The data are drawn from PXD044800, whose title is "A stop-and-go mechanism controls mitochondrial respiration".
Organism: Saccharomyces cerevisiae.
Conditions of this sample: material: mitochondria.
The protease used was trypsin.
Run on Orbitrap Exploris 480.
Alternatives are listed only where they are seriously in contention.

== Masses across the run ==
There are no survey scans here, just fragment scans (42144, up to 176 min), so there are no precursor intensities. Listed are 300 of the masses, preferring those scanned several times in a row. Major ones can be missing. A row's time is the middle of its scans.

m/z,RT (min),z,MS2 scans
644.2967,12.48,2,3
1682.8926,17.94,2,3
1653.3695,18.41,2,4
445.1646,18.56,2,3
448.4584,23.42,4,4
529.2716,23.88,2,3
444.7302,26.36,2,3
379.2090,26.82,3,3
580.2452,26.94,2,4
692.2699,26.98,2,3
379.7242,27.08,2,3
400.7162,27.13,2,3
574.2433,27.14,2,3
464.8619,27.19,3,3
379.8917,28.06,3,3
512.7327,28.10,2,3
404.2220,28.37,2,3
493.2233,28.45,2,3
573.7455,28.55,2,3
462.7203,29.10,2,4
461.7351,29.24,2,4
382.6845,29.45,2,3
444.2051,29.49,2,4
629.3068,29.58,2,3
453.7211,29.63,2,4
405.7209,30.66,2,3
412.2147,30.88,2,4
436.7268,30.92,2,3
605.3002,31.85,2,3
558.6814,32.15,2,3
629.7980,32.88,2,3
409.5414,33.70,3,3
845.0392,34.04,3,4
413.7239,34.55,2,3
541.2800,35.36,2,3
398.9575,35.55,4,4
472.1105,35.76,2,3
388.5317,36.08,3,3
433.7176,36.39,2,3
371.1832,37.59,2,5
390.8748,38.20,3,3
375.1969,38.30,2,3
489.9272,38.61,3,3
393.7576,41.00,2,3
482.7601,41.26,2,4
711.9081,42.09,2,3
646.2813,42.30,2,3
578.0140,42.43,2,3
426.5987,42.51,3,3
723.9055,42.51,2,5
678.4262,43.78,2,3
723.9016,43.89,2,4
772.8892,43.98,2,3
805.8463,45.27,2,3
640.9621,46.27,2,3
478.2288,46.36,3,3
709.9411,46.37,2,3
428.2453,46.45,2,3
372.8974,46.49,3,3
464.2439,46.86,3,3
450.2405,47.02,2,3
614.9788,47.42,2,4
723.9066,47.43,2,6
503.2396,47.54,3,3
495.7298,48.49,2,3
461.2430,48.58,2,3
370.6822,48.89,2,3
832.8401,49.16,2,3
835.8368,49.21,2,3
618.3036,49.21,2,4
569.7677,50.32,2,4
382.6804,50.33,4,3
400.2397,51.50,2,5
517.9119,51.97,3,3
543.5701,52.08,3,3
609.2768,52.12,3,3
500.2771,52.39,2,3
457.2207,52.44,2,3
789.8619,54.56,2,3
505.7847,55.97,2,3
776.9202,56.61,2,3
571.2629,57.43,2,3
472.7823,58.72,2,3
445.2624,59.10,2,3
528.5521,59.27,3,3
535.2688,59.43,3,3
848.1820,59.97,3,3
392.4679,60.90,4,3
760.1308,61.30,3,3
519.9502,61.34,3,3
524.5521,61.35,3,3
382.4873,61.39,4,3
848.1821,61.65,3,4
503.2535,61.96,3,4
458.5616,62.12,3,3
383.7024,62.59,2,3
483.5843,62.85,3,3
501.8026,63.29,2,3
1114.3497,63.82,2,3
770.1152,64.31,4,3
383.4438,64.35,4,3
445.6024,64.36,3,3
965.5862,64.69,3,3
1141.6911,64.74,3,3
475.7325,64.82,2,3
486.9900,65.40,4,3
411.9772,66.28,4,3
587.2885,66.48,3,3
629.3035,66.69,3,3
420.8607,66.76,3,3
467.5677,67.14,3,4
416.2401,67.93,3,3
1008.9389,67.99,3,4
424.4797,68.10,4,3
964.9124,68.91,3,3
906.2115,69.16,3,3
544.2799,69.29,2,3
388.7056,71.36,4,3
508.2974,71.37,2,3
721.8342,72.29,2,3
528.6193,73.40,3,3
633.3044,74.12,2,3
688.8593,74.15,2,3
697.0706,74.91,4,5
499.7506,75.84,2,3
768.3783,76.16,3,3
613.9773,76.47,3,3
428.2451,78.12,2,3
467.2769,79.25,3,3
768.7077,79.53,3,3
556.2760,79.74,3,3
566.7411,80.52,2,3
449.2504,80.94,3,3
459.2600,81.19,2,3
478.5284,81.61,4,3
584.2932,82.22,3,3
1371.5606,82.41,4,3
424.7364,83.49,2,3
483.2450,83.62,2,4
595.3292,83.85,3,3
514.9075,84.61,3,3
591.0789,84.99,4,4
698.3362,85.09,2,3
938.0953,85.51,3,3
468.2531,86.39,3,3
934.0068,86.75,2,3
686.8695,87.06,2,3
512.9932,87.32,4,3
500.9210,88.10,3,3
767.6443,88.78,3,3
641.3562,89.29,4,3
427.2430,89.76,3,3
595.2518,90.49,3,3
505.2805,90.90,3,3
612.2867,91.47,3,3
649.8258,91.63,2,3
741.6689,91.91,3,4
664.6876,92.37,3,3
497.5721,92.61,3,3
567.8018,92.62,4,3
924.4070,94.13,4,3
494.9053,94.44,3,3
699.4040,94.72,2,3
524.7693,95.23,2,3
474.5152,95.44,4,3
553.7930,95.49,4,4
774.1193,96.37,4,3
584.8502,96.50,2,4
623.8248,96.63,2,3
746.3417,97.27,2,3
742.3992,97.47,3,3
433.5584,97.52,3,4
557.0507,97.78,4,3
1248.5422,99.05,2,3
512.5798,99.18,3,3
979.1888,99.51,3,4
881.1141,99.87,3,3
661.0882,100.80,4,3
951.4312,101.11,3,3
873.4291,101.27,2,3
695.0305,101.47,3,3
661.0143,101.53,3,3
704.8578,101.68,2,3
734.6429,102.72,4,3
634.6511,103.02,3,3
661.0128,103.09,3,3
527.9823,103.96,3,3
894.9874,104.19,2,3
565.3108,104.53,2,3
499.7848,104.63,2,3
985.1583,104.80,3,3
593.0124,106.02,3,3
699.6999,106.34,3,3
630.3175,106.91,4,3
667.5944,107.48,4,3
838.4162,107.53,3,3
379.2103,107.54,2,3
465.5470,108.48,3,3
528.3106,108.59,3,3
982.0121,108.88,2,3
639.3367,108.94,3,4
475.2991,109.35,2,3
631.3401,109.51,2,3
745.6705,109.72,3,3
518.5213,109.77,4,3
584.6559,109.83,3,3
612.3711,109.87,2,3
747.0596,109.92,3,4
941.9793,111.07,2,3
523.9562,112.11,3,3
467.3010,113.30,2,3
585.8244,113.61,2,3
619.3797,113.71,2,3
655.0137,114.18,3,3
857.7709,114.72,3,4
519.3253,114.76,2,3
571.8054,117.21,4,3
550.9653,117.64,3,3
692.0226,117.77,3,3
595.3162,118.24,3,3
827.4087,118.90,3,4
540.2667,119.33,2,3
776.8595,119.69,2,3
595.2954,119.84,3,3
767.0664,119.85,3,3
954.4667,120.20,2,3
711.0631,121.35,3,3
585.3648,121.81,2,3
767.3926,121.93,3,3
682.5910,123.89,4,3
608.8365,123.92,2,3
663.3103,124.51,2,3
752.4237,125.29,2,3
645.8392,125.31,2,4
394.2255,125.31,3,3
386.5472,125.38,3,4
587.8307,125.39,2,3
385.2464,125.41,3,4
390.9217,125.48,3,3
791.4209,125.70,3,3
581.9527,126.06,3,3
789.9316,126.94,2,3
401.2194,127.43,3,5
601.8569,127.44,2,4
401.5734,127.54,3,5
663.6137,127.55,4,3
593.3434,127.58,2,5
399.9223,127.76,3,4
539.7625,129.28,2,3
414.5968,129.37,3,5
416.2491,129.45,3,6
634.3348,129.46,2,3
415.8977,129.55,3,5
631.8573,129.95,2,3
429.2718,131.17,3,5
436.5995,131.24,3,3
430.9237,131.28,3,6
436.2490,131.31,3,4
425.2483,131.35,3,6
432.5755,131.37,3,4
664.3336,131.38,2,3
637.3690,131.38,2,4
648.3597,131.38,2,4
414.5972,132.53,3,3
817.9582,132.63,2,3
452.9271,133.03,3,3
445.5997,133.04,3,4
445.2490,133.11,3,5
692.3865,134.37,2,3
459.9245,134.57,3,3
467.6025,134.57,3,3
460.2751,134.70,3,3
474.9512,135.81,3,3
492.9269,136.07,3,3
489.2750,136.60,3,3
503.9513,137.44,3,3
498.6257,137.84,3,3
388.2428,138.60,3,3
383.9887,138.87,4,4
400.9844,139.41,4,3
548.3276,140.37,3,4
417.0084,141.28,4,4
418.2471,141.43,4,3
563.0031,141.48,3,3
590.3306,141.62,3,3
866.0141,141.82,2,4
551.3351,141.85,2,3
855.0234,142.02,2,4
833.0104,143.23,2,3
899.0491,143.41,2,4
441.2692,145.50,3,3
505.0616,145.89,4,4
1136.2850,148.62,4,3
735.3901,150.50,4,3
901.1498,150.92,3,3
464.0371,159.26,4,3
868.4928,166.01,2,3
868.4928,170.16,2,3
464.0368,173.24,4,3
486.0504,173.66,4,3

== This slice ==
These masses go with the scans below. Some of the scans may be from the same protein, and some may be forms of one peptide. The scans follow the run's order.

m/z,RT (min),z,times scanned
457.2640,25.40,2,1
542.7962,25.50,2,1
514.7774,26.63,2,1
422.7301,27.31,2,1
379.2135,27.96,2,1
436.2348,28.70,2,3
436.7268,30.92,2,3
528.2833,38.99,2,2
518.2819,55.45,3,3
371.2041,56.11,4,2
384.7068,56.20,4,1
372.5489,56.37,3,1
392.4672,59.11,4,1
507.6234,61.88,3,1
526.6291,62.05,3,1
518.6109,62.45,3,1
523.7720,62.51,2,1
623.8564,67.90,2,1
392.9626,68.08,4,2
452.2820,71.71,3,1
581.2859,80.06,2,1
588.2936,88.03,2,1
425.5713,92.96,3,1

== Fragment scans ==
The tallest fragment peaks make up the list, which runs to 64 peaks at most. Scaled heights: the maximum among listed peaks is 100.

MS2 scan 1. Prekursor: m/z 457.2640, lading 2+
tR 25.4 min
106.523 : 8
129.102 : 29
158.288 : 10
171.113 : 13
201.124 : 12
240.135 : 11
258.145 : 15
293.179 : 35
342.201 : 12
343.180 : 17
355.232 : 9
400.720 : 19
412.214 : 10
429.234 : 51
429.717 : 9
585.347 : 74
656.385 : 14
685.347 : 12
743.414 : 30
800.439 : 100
Likeliest peptide: IGSAPNAKR (firm, 99%)
Annotation:
- 585.347: y5
- 293.179: y5++
- 656.385: y6
- 743.414: y7
- 800.439: y8
- 400.720: y8++
- 171.113: b2
- 258.145: b3
- 240.135: b3-H2O

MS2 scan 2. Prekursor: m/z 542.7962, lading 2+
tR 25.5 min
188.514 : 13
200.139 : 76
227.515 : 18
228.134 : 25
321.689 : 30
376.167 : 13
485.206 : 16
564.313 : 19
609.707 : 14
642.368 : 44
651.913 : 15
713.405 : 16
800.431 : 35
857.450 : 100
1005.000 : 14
Likeliest peptide: NIGSAPNAK[Carbamidomethyl]R (speculative, 35%)
Annotation:
- 642.368: y5
- 321.689: y5++
- 713.405: y6
- 800.431: y7
- 857.450: y8
- 228.134: b2
- 200.139: a2

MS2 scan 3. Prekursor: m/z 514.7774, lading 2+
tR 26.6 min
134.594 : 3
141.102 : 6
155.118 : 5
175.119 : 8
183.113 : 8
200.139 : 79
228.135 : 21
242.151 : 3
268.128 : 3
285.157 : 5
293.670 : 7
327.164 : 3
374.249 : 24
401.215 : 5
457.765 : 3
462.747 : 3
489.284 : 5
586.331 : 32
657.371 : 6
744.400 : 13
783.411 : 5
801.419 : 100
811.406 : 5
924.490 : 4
Likeliest peptide: NIGSAPN[Deamidated]AKR (firm, 99%)
Annotation:
- 175.119: y1
- 374.249: y3
- 489.284: y4
- 586.331: y5
- 293.670: y5++
- 657.371: y6
- 744.400: y7
- 801.419: y8
- 401.215: y8++
- 457.765: y9++
- 228.135: b2
- 285.157: b3
- 783.411: y8-H2O
- 268.128: b3-NH3
- 200.139: a2

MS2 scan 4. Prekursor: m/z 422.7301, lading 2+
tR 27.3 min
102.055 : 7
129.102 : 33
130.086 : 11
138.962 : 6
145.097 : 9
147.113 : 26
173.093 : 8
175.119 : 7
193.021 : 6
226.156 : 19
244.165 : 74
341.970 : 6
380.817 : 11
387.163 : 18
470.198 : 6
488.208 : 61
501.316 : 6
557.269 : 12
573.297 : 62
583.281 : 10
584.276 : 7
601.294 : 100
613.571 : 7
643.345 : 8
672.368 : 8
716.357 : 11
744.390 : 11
Likeliest peptide: [Formyl]-TAWTLPK (fair, 65%); or TAWT[Formyl]LPK (speculative, 20%)
The peaks do not settle the modification site.
Annotation for the leading candidate:
- 147.113: y1
- 244.165: y2
- 387.163: b3
- 488.208: b4
- 601.294: b5
- 129.102: y1-H2O
- 130.086: y1-NH3
- 470.198: b4-H2O
- 583.281: b5-H2O
- 102.055: a1
- 173.093: a2
- 573.297: a5

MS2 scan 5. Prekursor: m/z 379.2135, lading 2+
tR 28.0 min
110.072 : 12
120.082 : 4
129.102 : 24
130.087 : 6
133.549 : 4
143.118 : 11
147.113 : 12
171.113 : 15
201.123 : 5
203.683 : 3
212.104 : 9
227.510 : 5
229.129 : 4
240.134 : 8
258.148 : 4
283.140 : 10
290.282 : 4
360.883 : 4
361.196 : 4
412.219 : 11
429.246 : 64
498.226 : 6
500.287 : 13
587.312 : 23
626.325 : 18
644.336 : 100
Compared with scan 1, this peptide measures about 156.10 Da lighter. Shared peaks include that scan's b2 and b3. Shifted by that mass: that scan's y5 to 429.246 (y4 here), y6 to 500.287 (y5 here), y7 to 587.312 (y6 here), y8 to 644.336 (y7 here).
Likeliest peptide: IGSAPNAK (firm, 99%)
Annotation:
- 147.113: y1
- 429.246: y4
- 500.287: y5
- 587.312: y6
- 644.336: y7
- 171.113: b2
- 258.148: b3
- 129.102: y1-H2O
- 130.087: y1-NH3
- 201.123: y2-NH3
- 412.219: y4-NH3
- 626.325: y7-H2O
- 240.134: b3-H2O
- 143.118: a2
- 212.104: int(PN)
- 283.140: int(APN)

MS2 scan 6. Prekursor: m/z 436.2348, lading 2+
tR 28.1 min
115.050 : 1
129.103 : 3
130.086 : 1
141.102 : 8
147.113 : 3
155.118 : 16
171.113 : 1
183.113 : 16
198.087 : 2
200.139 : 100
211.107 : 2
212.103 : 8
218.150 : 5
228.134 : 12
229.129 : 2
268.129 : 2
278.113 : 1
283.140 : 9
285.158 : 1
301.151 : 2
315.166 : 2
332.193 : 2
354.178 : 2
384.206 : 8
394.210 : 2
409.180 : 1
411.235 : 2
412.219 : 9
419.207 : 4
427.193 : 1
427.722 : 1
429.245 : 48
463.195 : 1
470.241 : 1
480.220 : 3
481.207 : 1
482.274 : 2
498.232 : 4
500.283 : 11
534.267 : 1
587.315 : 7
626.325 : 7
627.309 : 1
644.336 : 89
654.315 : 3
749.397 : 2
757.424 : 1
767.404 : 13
Relative to scan 5, this peptide measures about 114.04 Da heavier. The peaks in common include scan 5's y1, y4, y5, y6 and y7. Moved by the same mass: scan 5's b2 to 285.158 (b3 here).
Likeliest peptide: NIGSAPNAK (firm, 99%)
Annotation:
- 147.113: y1
- 218.150: y2
- 332.193: y3
- 429.245: y4
- 500.283: y5
- 587.315: y6
- 644.336: y7
- 757.424: y8
- 228.134: b2
- 285.158: b3
- 654.315: b7
- 129.103: y1-H2O
- 130.086: y1-NH3
- 315.166: y3-NH3
- 411.235: y4-H2O
- 412.219: y4-NH3
- 626.325: y7-H2O
- 627.309: y7-NH3
- 211.107: b2-NH3
- 268.129: b3-NH3
- 354.178: b4-H2O
- 200.139: a2
- 427.722: precursor-NH3++
- 171.113: int(IG)
- 212.103: int(PN)
- 283.140: int(APN)

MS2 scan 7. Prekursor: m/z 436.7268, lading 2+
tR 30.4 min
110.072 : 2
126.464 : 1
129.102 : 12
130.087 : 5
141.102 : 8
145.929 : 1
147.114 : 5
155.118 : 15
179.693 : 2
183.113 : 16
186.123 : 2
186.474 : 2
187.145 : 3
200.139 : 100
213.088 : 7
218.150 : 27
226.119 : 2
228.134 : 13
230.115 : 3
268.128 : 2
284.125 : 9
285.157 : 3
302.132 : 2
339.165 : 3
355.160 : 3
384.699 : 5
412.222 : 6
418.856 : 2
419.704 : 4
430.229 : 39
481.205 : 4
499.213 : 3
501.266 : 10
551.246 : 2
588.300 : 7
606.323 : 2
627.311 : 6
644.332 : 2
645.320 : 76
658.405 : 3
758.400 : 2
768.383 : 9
Against scan 6, this peptide measures about 0.98 Da heavier. Shared peaks include that scan's b2, b3, y1 and y2. Shifted by that mass: scan 6's y4 to 430.229, y5 to 501.266, y6 to 588.300, y7 to 645.320, y8 to 758.400.
Likeliest peptide: NIGSAPN[Deamidated]AK (firm, 98%)
Annotation:
- 147.114: y1
- 218.150: y2
- 430.229: y4
- 501.266: y5
- 588.300: y6
- 645.320: y7
- 758.400: y8
- 228.134: b2
- 285.157: b3
- 129.102: y1-H2O
- 130.087: y1-NH3
- 412.222: y4-H2O
- 627.311: y7-H2O
- 268.128: b3-NH3
- 355.160: b4-NH3
- 200.139: a2
- 213.088: int(PN[Deamidated])
- 284.125: int(APN[Deamidated])

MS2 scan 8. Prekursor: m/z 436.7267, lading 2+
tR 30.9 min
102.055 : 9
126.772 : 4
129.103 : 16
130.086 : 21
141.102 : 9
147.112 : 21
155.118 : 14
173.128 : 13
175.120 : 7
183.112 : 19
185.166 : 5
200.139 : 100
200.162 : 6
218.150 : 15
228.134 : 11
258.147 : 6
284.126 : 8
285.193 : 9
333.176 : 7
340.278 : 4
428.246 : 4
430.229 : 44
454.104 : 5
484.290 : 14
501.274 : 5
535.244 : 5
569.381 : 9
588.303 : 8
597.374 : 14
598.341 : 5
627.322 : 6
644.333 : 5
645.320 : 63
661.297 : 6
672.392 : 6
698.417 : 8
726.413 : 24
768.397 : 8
Same precursor as scan 7. Recurring here: that scan's b2, y1, y2, y4, y5, y6 and y7.
Likeliest peptide: NIGSAPN[Deamidated]AK (firm, 99%)
Annotation:
- 147.112: y1
- 218.150: y2
- 333.176: y3
- 430.229: y4
- 501.274: y5
- 588.303: y6
- 645.320: y7
- 228.134: b2
- 129.103: y1-H2O
- 130.086: y1-NH3
- 200.139: a2
- 258.147: int(IGS)
- 284.126: int(APN[Deamidated])

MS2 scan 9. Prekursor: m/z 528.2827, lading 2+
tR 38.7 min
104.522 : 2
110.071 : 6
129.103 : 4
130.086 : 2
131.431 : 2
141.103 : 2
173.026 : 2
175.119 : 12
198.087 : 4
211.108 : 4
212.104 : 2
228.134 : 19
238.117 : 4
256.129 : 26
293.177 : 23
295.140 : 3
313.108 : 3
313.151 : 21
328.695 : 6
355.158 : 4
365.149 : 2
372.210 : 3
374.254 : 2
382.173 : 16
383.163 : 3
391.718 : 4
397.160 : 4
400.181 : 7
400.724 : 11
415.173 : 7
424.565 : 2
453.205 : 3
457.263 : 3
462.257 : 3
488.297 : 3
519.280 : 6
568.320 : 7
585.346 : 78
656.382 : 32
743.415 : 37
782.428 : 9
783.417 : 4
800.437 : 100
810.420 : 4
Compared with scan 1, the neutral mass is about 142.04 Da heavier. The peaks in common include scan 1's y5, y5++, y6, y7, y8 and y8++. Shifted by that mass: scan 1's b2 to 313.151 (b3 here), b3 to 400.181 (b4 here).
Likeliest peptide: [Formyl]-NIGSAPNAKR (good, 85%)
Annotation:
- 175.119: y1
- 374.254: y3
- 488.297: y4
- 585.346: y5
- 293.177: y5++
- 656.382: y6
- 328.695: y6++
- 743.415: y7
- 372.210: y7++
- 800.437: y8
- 400.724: y8++
- 457.263: y9++
- 256.129: b2
- 313.151: b3
- 400.181: b4
- 568.320: y5-NH3
- 782.428: y8-H2O
- 783.417: y8-NH3
- 391.718: y8-H2O++
- 238.117: b2-H2O
- 295.140: b3-H2O
- 382.173: b4-H2O
- 453.205: b5-H2O
- 228.134: a2
- 519.280: precursor-H2O++
- 212.104: int(PN)

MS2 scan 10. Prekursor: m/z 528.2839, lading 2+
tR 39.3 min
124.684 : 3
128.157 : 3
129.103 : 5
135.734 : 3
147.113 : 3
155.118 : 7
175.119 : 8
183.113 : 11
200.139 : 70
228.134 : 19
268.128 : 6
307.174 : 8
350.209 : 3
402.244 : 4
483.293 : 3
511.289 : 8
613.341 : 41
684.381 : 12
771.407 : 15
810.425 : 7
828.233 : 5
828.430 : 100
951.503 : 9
Relative to scan 3, the neutral mass is about 27.01 Da heavier. Shared peaks include scan 3's b2 and y1. Moved by the same mass, divided by the ion's charge: that scan's y5 to 613.341, y5++ to 307.174, y6 to 684.381, y7 to 771.407, y8 to 828.430.
Likeliest peptide: NIGSAPNAK[Formyl]R (good, 90%)
Annotation:
- 175.119: y1
- 402.244: y3
- 613.341: y5
- 307.174: y5++
- 684.381: y6
- 771.407: y7
- 828.430: y8
- 228.134: b2
- 810.425: y8-H2O
- 268.128: b3-NH3
- 200.139: a2

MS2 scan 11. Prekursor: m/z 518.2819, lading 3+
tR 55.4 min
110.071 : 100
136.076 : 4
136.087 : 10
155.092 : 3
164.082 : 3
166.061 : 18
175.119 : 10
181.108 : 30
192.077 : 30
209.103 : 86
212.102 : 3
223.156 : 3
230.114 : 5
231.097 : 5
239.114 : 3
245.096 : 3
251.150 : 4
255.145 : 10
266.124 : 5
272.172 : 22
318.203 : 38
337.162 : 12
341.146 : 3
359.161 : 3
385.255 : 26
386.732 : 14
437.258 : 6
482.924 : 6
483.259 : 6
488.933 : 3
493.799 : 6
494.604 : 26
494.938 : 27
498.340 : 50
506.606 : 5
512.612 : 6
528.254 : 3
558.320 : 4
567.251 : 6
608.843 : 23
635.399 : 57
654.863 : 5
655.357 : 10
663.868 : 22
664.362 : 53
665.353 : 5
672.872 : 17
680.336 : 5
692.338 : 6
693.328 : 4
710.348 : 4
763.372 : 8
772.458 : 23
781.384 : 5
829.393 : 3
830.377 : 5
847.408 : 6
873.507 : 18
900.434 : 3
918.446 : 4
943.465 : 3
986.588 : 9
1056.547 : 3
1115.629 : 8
Likeliest peptide: AHQTELTHHLLPR (firm, 99%)
Annotation:
- 175.119: y1
- 272.172: y2
- 385.255: y3
- 498.340: y4
- 635.399: y5
- 318.203: y5++
- 772.458: y6
- 386.732: y6++
- 873.507: y7
- 437.258: y7++
- 986.588: y8
- 493.799: y8++
- 1115.629: y9
- 558.320: y9++
- 608.843: y10++
- 672.872: y11++
- 494.604: y12+++
- 209.103: b2
- 337.162: b3
- 567.251: b5
- 680.336: b6
- 781.384: b7
- 918.446: b8
- 528.254: b9++
- 255.145: y2-NH3
- 663.868: y11-H2O++
- 664.362: y11-NH3++
- 763.372: b7-H2O
- 900.434: b8-H2O
- 181.108: a2
- 512.612: precursor-NH3+++
- 212.102: int(QT-H2O)
- 223.156: int(HL-CO)
- 230.114: int(QT)
- 231.097: int(TE)
- 239.114: int(TH)
- 251.150: int(HL)
- 266.124: int(HQ)
- 110.071: immonium H
- 494.938: y12+++ iso1

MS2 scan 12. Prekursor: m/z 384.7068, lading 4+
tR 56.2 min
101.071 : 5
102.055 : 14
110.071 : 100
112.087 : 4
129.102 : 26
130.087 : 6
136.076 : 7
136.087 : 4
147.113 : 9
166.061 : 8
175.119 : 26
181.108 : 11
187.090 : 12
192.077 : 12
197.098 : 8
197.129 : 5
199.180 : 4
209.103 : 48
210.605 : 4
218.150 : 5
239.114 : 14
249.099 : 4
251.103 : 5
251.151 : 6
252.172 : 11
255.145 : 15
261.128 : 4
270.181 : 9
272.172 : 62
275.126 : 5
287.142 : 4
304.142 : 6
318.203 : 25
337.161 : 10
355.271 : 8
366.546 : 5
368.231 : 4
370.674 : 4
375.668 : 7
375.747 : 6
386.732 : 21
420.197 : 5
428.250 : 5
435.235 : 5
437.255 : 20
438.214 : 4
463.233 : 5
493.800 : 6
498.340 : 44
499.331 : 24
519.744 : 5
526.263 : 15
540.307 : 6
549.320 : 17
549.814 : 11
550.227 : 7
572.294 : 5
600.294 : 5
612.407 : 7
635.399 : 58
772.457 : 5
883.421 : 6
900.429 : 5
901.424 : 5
Likeliest peptide: no confident match

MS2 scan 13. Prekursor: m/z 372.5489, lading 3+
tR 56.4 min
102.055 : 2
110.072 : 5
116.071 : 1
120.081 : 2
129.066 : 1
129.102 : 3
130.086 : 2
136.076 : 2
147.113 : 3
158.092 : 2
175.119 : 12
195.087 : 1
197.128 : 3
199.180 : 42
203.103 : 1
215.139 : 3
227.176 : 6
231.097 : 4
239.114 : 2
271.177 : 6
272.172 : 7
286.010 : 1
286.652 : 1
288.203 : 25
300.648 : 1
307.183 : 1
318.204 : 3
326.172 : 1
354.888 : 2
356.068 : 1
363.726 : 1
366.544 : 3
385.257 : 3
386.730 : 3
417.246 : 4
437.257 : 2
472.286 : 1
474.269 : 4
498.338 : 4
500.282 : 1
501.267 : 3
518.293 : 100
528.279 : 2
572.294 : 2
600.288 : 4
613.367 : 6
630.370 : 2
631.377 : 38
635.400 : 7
Compared with scan 11, the neutral mass is about 437.20 Da lighter. Shared peaks include scan 11's y1, y2, y3, y4, y5, y5++, y6++ and y7++.
Likeliest peptide: ELTHHLLPR (firm, 99%)
Annotation:
- 175.119: y1
- 272.172: y2
- 385.257: y3
- 498.338: y4
- 635.400: y5
- 318.204: y5++
- 386.730: y6++
- 437.257: y7++
- 158.092: y1-NH3
- 326.172: b3-H2O
- 600.288: b5-H2O
- 300.648: b5-H2O++
- 102.055: a1
- 215.139: a2
- 366.544: precursor-H2O+++
- 110.072: immonium H

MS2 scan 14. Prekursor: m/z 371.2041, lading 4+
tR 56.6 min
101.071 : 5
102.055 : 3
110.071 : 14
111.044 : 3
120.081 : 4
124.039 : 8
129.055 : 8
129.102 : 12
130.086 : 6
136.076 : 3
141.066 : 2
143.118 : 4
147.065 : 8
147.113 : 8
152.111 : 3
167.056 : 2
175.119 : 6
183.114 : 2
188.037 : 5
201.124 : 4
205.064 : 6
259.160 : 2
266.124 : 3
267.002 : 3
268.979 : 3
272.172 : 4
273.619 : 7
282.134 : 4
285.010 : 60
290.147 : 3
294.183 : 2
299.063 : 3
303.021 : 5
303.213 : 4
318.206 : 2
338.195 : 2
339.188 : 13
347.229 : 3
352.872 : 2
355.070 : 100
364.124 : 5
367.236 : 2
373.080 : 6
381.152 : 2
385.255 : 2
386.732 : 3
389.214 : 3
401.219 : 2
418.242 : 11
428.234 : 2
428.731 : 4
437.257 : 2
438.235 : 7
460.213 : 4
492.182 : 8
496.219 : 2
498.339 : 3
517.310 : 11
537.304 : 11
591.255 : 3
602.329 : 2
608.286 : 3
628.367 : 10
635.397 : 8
Compared with scan 11, the neutral mass is about 71.04 Da lighter. Recurring here: that scan's y1, y2, y3, y4, y5, y5++, y6++ and y7++. Shifted by that mass: that scan's b3 to 266.124 (b2 here), b5 to 496.219 (b4 here).
Likeliest peptide: HQTELTHHLLPR (good, 90%)
Annotation:
- 175.119: y1
- 272.172: y2
- 385.255: y3
- 498.339: y4
- 635.397: y5
- 318.206: y5++
- 386.732: y6++
- 437.257: y7++
- 266.124: b2
- 496.219: b4
- 101.071: immonium Q
- 102.055: immonium E
- 110.071: immonium H

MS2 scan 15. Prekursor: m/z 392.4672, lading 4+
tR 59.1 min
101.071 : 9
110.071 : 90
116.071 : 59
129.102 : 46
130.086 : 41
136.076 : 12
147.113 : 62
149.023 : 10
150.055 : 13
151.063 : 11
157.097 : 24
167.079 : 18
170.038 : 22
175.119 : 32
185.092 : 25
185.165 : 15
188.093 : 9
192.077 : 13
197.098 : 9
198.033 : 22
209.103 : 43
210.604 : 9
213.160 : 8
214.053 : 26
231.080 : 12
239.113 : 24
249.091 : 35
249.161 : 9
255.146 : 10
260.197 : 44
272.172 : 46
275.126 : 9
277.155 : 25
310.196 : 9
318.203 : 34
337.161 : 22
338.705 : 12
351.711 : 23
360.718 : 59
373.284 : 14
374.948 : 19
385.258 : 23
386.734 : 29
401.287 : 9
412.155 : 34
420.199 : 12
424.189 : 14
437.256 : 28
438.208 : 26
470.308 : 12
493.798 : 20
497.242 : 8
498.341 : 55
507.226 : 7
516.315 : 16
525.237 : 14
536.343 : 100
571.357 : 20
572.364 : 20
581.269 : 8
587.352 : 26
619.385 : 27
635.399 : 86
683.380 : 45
Compared with scan 11, the neutral mass is about 14.02 Da heavier. Shared peaks include that scan's y2, y3, y4, y5, y5++, y6++, y7++ and y8++. Shifted by that mass: scan 11's b5 to 581.269.
Likeliest peptide: AHQTE[Methyl]LTHHLLPR (good, 90%)
Annotation:
- 175.119: y1
- 272.172: y2
- 385.258: y3
- 498.341: y4
- 635.399: y5
- 318.203: y5++
- 386.734: y6++
- 437.256: y7++
- 493.798: y8++
- 209.103: b2
- 337.161: b3
- 438.208: b4
- 581.269: b5
- 255.146: y2-NH3
- 420.199: b4-H2O
- 210.604: b4-H2O++
- 101.071: immonium Q
- 110.071: immonium H

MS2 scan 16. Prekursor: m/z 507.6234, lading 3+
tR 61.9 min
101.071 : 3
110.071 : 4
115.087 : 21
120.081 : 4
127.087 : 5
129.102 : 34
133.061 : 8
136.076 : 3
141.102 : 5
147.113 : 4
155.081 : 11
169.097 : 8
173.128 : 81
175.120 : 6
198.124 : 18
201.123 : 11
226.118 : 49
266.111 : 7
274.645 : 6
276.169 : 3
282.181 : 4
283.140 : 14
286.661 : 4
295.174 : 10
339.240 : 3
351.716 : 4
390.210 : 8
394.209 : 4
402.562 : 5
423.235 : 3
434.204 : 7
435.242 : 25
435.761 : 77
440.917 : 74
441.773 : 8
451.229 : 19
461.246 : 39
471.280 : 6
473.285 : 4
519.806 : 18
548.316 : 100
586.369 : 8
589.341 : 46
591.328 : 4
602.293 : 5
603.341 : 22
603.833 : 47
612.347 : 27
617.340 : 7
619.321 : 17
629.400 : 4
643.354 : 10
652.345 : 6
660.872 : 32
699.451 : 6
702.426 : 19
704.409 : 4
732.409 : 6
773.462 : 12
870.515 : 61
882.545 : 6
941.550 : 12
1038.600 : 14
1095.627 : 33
Likeliest peptide: SLPQGPAPAIKANTR (firm, 99%)
Annotation:
- 175.120: y1
- 276.169: y2
- 390.210: y3
- 461.246: y4
- 589.341: y5
- 295.174: y5++
- 702.426: y6
- 351.716: y6++
- 773.462: y7
- 870.515: y8
- 435.761: y8++
- 941.550: y9
- 471.280: y9++
- 1038.600: y10
- 519.806: y10++
- 1095.627: y11
- 548.316: y11++
- 612.347: y12++
- 660.872: y13++
- 440.917: y13+++
- 201.123: b2
- 286.661: y5-NH3++
- 603.341: y12-H2O++
- 603.833: y12-NH3++
- 173.128: a2
- 127.087: int(GP-CO)
- 141.102: int(PA-CO)
- 155.081: int(GP)
- 169.097: int(PA)
- 198.124: int(PQ-CO)
- 226.118: int(PQ)
- 282.181: int(PAI)
- 283.140: int(PQG)
- 451.229: int(PQGPA)
- 101.071: immonium Q

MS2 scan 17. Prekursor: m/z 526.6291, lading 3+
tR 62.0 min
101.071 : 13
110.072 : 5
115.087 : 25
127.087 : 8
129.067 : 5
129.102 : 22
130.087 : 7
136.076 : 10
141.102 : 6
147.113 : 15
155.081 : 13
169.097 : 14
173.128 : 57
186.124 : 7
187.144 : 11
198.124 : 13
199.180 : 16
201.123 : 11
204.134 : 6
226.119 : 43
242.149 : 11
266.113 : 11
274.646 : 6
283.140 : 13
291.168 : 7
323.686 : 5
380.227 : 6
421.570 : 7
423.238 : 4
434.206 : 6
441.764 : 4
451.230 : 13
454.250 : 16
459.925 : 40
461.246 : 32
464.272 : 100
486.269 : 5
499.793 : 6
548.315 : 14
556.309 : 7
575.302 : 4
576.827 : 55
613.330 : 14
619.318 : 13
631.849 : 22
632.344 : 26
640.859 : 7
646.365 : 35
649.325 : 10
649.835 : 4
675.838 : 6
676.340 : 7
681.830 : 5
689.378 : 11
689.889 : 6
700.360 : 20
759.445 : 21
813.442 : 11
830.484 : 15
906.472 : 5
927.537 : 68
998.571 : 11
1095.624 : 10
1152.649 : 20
Compared with scan 16, this peptide measures about 57.02 Da heavier. Shared peaks include that scan's b2 and y4. Moved by the same mass, divided by the ion's charge: scan 16's y5 to 646.365, y5++ to 323.686, y6 to 759.445, y6++ to 380.227, y7 to 830.484.
Likeliest peptide: SLPQGPAPAIK[Carbamidomethyl]ANTR (good, 90%)
Annotation:
- 461.246: y4
- 646.365: y5
- 323.686: y5++
- 759.445: y6
- 380.227: y6++
- 830.484: y7
- 927.537: y8
- 464.272: y8++
- 998.571: y9
- 499.793: y9++
- 1095.624: y10
- 548.315: y10++
- 1152.649: y11
- 576.827: y11++
- 640.859: y12++
- 689.378: y13++
- 459.925: y13+++
- 201.123: b2
- 631.849: y12-H2O++
- 632.344: y12-NH3++
- 173.128: a2
- 127.087: int(GP-CO)
- 141.102: int(PA-CO)
- 155.081: int(GP)
- 169.097: int(PA)
- 198.124: int(PQ-CO)
- 226.119: int(PQ)
- 283.140: int(PQG)
- 451.230: int(PQGPA)
- 101.071: immonium Q

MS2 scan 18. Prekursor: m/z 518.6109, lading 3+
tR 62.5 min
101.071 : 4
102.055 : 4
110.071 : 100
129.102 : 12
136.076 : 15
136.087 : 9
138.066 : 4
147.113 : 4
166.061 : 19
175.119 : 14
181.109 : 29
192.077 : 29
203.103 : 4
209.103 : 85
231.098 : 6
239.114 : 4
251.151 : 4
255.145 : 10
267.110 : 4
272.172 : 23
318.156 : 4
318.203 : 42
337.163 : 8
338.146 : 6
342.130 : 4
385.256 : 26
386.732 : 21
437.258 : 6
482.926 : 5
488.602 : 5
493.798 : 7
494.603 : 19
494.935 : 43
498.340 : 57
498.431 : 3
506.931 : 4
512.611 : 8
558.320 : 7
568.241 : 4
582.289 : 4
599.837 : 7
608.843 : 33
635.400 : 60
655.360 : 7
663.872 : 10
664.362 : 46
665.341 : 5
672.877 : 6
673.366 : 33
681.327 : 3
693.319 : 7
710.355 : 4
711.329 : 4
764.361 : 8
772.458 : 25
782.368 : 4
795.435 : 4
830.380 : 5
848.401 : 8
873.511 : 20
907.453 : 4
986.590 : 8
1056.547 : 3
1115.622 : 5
Relative to scan 11, the neutral mass is about 0.99 Da heavier. The peaks in common include scan 11's y6++, y7, y7++, y8, y8++, y9, y9++ and y10++. Shifted by that mass, divided by the ion's charge: that scan's b3 to 338.146, b5 to 568.241, b6 to 681.327, b7 to 782.368, y11++ to 673.366.
Likeliest peptide: AHQ[Deamidated]TELTHHLLPR (firm, 99%)
Annotation:
- 175.119: y1
- 272.172: y2
- 385.256: y3
- 498.340: y4
- 635.400: y5
- 318.203: y5++
- 772.458: y6
- 386.732: y6++
- 873.511: y7
- 437.258: y7++
- 986.590: y8
- 493.798: y8++
- 1115.622: y9
- 558.320: y9++
- 608.843: y10++
- 673.366: y11++
- 494.935: y12+++
- 209.103: b2
- 338.146: b3
- 568.241: b5
- 681.327: b6
- 782.368: b7
- 255.145: y2-NH3
- 599.837: y10-H2O++
- 664.362: y11-H2O++
- 764.361: b7-H2O
- 181.109: a2
- 512.611: precursor-H2O+++
- 203.103: int(Q[Deamidated]T-CO)
- 231.098: int(Q[Deamidated]T)
- 239.114: int(TH)
- 251.151: int(HL)
- 267.110: int(HQ[Deamidated])
- 102.055: immonium E
- 110.071: immonium H

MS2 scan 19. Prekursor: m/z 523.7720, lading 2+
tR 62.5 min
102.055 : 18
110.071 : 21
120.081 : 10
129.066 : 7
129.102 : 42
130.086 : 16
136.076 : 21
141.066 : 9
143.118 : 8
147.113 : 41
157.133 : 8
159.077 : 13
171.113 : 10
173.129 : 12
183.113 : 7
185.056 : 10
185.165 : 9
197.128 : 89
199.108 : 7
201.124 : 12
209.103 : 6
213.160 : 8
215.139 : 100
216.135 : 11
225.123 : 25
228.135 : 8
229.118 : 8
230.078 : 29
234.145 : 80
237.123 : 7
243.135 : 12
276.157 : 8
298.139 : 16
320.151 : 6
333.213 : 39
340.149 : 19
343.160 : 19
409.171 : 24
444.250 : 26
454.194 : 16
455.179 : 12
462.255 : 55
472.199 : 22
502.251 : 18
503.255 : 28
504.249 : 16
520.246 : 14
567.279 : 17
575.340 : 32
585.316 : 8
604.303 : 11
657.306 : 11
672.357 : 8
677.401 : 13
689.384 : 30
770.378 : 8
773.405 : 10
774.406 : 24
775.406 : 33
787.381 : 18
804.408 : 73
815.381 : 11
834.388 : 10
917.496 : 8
Likeliest peptide: ELDNIEVSK (firm, 99%)
Annotation:
- 147.113: y1
- 234.145: y2
- 333.213: y3
- 462.255: y4
- 575.340: y5
- 689.384: y6
- 804.408: y7
- 917.496: y8
- 243.135: b2
- 472.199: b4
- 129.102: y1-H2O
- 130.086: y1-NH3
- 216.135: y2-H2O
- 444.250: y4-H2O
- 672.357: y6-NH3
- 787.381: y7-NH3
- 225.123: b2-H2O
- 340.149: b3-H2O
- 454.194: b4-H2O
- 455.179: b4-NH3
- 567.279: b5-H2O
- 102.055: a1
- 215.139: a2
- 201.124: int(LD-CO)
- 228.135: int(NI)
- 229.118: int(LD)
- 230.078: int(DN)
- 343.160: int(LDN)

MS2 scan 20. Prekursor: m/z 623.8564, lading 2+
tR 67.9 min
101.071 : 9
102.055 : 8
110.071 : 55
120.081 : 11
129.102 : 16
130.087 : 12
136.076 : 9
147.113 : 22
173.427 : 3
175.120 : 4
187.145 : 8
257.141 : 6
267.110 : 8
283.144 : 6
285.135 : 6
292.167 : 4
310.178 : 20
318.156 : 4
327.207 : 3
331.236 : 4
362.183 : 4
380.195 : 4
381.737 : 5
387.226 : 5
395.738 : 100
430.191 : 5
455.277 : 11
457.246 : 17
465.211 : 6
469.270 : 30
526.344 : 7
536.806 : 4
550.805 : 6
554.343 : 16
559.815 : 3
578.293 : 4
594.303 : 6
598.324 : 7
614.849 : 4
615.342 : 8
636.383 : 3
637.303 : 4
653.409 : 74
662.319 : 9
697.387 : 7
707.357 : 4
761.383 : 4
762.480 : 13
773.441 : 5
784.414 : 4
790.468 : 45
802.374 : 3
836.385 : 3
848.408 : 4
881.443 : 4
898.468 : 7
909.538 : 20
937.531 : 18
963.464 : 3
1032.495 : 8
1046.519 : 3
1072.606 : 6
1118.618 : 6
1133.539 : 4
Likeliest peptide: RIANVVHFYK (firm, 99%)
Annotation:
- 147.113: y1
- 310.178: y2
- 457.246: y3
- 594.303: y4
- 455.277: b4
- 554.343: b5
- 653.409: b6
- 327.207: b6++
- 790.468: b7
- 395.738: b7++
- 937.531: b8
- 469.270: b8++
- 550.805: b9++
- 129.102: y1-H2O
- 130.087: y1-NH3
- 292.167: y2-H2O
- 636.383: b6-NH3
- 773.441: b7-NH3
- 387.226: b7-NH3++
- 526.344: a5
- 762.480: a7
- 909.538: a8
- 614.849: precursor-H2O++
- 615.342: precursor-NH3++
- 257.141: int(HF-CO)
- 285.135: int(HF)
- 110.071: immonium H
- 120.081: immonium F
- 136.076: immonium Y

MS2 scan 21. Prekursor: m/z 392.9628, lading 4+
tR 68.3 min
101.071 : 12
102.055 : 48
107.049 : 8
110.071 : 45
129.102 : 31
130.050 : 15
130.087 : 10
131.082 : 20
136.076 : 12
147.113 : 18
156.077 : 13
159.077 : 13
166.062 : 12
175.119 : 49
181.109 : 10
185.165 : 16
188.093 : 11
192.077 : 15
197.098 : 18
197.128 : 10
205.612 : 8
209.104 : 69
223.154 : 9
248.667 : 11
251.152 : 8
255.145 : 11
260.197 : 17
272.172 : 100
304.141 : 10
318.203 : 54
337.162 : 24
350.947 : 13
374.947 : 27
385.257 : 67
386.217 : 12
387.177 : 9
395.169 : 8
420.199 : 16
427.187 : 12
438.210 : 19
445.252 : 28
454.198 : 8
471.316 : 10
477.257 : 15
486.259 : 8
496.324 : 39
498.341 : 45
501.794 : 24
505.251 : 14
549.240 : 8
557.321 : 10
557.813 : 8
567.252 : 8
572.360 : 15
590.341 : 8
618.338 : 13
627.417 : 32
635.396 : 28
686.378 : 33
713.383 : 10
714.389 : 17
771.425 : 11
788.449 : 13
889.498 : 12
Relative to scan 11, this peptide measures about 16.00 Da heavier. The peaks in common include scan 11's b3, b5, y1, y2, y3, y4, y5 and y5++. Shifted by that mass, divided by the ion's charge: that scan's y6 to 788.449, y7 to 889.498, y7++ to 445.252, y8++ to 501.794.
Likeliest peptide: AHQTELTH[Oxidation]HLLPR (good, 90%)
Annotation:
- 175.119: y1
- 272.172: y2
- 385.257: y3
- 498.341: y4
- 635.396: y5
- 318.203: y5++
- 788.449: y6
- 889.498: y7
- 445.252: y7++
- 501.794: y8++
- 209.104: b2
- 337.162: b3
- 438.210: b4
- 567.252: b5
- 255.145: y2-NH3
- 771.425: y6-NH3
- 386.217: y6-NH3++
- 557.321: y9-H2O++
- 420.199: b4-H2O
- 549.240: b5-H2O
- 181.109: a2
- 223.154: int(HL-CO)
- 251.152: int(HL)
- 505.251: int(LTH[Oxidation]H)
- 101.071: immonium Q
- 102.055: immonium E
- 110.071: immonium H

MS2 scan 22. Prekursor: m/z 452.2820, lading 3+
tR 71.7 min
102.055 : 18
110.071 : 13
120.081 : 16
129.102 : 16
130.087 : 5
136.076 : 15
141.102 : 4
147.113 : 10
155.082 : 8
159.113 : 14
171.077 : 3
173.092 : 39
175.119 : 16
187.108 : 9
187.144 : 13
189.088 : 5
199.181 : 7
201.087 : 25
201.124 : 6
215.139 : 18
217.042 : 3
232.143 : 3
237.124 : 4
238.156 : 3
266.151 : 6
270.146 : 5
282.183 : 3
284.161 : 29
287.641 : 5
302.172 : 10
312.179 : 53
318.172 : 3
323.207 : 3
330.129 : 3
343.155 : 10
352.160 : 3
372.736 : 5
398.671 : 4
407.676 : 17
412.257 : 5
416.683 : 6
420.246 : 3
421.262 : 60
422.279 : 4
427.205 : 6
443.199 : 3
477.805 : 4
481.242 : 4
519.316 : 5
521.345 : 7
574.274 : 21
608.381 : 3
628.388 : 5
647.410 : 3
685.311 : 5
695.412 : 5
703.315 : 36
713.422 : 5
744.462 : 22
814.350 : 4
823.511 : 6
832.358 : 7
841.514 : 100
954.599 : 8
Likeliest peptide: VSTLIPPKVVSSK (firm, 99%)
Annotation:
- 147.113: y1
- 420.246: y4
- 519.316: y5
- 647.410: y6
- 744.462: y7
- 372.736: y7++
- 841.514: y8
- 421.262: y8++
- 954.599: y9
- 477.805: y9++
- 628.388: y12++
- 187.108: b2
- 129.102: y1-H2O
- 130.087: y1-NH3
- 823.511: y8-H2O
- 412.257: y8-H2O++
- 270.146: b3-H2O
- 159.113: a2
- 284.161: int(STL-H2O)
- 302.172: int(STL)
- 323.207: int(PPK)
- 422.279: int(PPKV)
- 521.345: int(PPKVV)
- 608.381: int(PPKVVS)

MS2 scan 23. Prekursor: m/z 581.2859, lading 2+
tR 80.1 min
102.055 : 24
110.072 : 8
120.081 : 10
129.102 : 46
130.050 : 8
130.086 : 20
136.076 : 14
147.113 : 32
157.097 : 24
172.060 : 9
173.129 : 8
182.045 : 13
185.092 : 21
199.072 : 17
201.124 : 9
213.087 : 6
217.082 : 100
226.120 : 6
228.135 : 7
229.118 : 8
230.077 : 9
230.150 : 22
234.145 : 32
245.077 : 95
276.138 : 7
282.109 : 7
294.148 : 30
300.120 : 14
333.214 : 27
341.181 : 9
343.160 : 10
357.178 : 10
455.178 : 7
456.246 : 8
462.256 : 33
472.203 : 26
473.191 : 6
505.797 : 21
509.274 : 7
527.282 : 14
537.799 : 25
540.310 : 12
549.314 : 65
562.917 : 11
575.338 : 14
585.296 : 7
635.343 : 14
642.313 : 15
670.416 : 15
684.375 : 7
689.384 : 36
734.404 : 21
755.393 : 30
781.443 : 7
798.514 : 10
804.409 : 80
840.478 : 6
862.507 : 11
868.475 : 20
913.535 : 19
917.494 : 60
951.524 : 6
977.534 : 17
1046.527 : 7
Compared with scan 19, the neutral mass is about 115.03 Da heavier. The peaks in common include that scan's y1, y2, y3, y4, y5, y6, y7 and y8.
Likeliest peptide: DELDNIEVSK (firm, 99%)
Annotation:
- 147.113: y1
- 234.145: y2
- 333.214: y3
- 462.256: y4
- 575.338: y5
- 689.384: y6
- 804.409: y7
- 917.494: y8
- 1046.527: y9
- 245.077: b2
- 473.191: b4
- 129.102: y1-H2O
- 130.086: y1-NH3
- 455.178: b4-H2O
- 217.082: a2
- 201.124: int(LD-CO)
- 228.135: int(NI)
- 229.118: int(LD)
- 230.077: int(DN)
- 343.160: int(LDN)
- 357.178: int(NIE)
- 456.246: int(LDNI)
- 472.203: int(ELDN)
- 102.055: immonium E

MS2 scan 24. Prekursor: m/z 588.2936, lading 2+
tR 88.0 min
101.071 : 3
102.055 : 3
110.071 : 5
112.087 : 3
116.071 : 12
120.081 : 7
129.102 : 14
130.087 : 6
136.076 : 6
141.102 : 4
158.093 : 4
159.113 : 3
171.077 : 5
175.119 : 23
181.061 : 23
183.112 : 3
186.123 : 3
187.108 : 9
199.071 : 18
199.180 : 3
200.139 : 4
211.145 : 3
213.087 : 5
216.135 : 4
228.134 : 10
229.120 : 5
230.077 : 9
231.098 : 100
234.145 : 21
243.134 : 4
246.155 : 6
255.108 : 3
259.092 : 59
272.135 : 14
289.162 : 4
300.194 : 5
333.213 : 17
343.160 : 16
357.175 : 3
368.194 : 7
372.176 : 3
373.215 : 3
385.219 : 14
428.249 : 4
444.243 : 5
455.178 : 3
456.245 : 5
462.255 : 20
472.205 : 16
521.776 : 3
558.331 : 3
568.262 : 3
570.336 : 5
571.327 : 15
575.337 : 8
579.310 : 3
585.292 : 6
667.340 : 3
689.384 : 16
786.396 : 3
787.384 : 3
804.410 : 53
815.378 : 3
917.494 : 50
Likeliest peptide: unassigned

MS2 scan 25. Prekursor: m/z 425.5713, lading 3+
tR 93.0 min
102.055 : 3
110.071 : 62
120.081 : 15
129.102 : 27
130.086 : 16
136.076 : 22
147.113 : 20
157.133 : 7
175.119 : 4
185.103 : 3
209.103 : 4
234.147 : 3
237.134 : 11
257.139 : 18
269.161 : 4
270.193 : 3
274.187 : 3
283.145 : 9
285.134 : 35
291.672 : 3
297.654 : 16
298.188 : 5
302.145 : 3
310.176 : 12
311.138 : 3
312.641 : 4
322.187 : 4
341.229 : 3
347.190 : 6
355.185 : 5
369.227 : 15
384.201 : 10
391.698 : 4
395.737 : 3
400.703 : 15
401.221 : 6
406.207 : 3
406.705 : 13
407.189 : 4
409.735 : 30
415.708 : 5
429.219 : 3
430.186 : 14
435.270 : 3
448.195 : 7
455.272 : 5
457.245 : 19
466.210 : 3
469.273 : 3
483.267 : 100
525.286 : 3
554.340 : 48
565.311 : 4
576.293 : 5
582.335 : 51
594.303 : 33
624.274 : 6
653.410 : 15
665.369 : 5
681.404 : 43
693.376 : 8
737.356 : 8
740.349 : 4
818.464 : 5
Against scan 20, this peptide measures about 27.99 Da heavier. Recurring here: that scan's y1, y2, y3 and y4. Shifted by that mass, divided by the ion's charge: scan 20's b4 to 483.267, b5 to 582.335, b6 to 681.404, b7 to 818.464, b7++ to 409.735.
Likeliest peptide: [Formyl]-RIANVVHFYK (good, 85%)
Annotation:
- 147.113: y1
- 310.176: y2
- 457.245: y3
- 594.303: y4
- 297.654: y4++
- 693.376: y5
- 347.190: y5++
- 185.103: b1
- 298.188: b2
- 369.227: b3
- 483.267: b4
- 582.335: b5
- 291.672: b5++
- 681.404: b6
- 818.464: b7
- 409.735: b7++
- 129.102: y1-H2O
- 130.086: y1-NH3
- 576.293: y4-H2O
- 565.311: b5-NH3
- 401.221: b7-NH3++
- 270.193: a2
- 341.229: a3
- 455.272: a4
- 554.340: a5
- 653.410: a6
- 237.134: int(VH)
- 257.139: int(HF-CO)
- 283.145: int(FY-CO)
- 285.134: int(HF)
- 311.138: int(FY)
- 384.201: int(VHF)
- 448.195: int(HFY)
- 110.071: immonium H
- 120.081: immonium F
- 136.076: immonium Y

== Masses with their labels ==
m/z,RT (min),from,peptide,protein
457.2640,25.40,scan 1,IGSAPNAKR,ATP17
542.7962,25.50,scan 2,NIGSAPNAK[Carbamidomethyl]R (only a guess),"ATP17, if the peptide is right"
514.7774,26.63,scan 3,NIGSAPN[Deamidated]AKR,ATP17
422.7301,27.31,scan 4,[Formyl]-TAWTLPK (site uncertain),PRX1
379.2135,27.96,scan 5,IGSAPNAK,ATP17
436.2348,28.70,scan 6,NIGSAPNAK,ATP17
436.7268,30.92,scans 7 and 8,NIGSAPN[Deamidated]AK,ATP17
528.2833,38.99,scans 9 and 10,NIGSAPNAK[Formyl]R,ATP17
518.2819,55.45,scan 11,AHQTELTHHLLPR,QCR7
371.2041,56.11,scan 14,HQTELTHHLLPR,QCR7
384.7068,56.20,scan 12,unknown,-
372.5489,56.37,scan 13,ELTHHLLPR,QCR7
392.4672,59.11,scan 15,AHQTE[Methyl]LTHHLLPR,QCR7
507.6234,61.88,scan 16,SLPQGPAPAIKANTR,ATP17
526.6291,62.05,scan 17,SLPQGPAPAIK[Carbamidomethyl]ANTR,ATP17
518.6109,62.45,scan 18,AHQ[Deamidated]TELTHHLLPR,QCR7
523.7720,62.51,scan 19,ELDNIEVSK,QCR7
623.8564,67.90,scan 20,RIANVVHFYK,ATP17
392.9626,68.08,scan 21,AHQTELTH[Oxidation]HLLPR,QCR7
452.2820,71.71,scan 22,VSTLIPPKVVSSK,ATP17
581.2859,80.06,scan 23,DELDNIEVSK,QCR7
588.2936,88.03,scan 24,unknown,-
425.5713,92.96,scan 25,[Formyl]-RIANVVHFYK,ATP17

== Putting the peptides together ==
- Scans 1, 3, 5, 6, 7, 8, 9, 10, 16, 17, 20, 22 and 25: 7 peptides of ATP synthase subunit f, mitochondrial (ATP17, Q06405). These scans cover residues 7-53 of its 101 residues. Scan 2 may belong here too.
- Scans 11, 13, 14, 15, 18, 19, 21 and 23: 5 peptides of Cytochrome b-c1 complex subunit 7, mitochondrial (QCR7, P00128). These scans cover residues 78-90 and 118-127 of its 127 residues.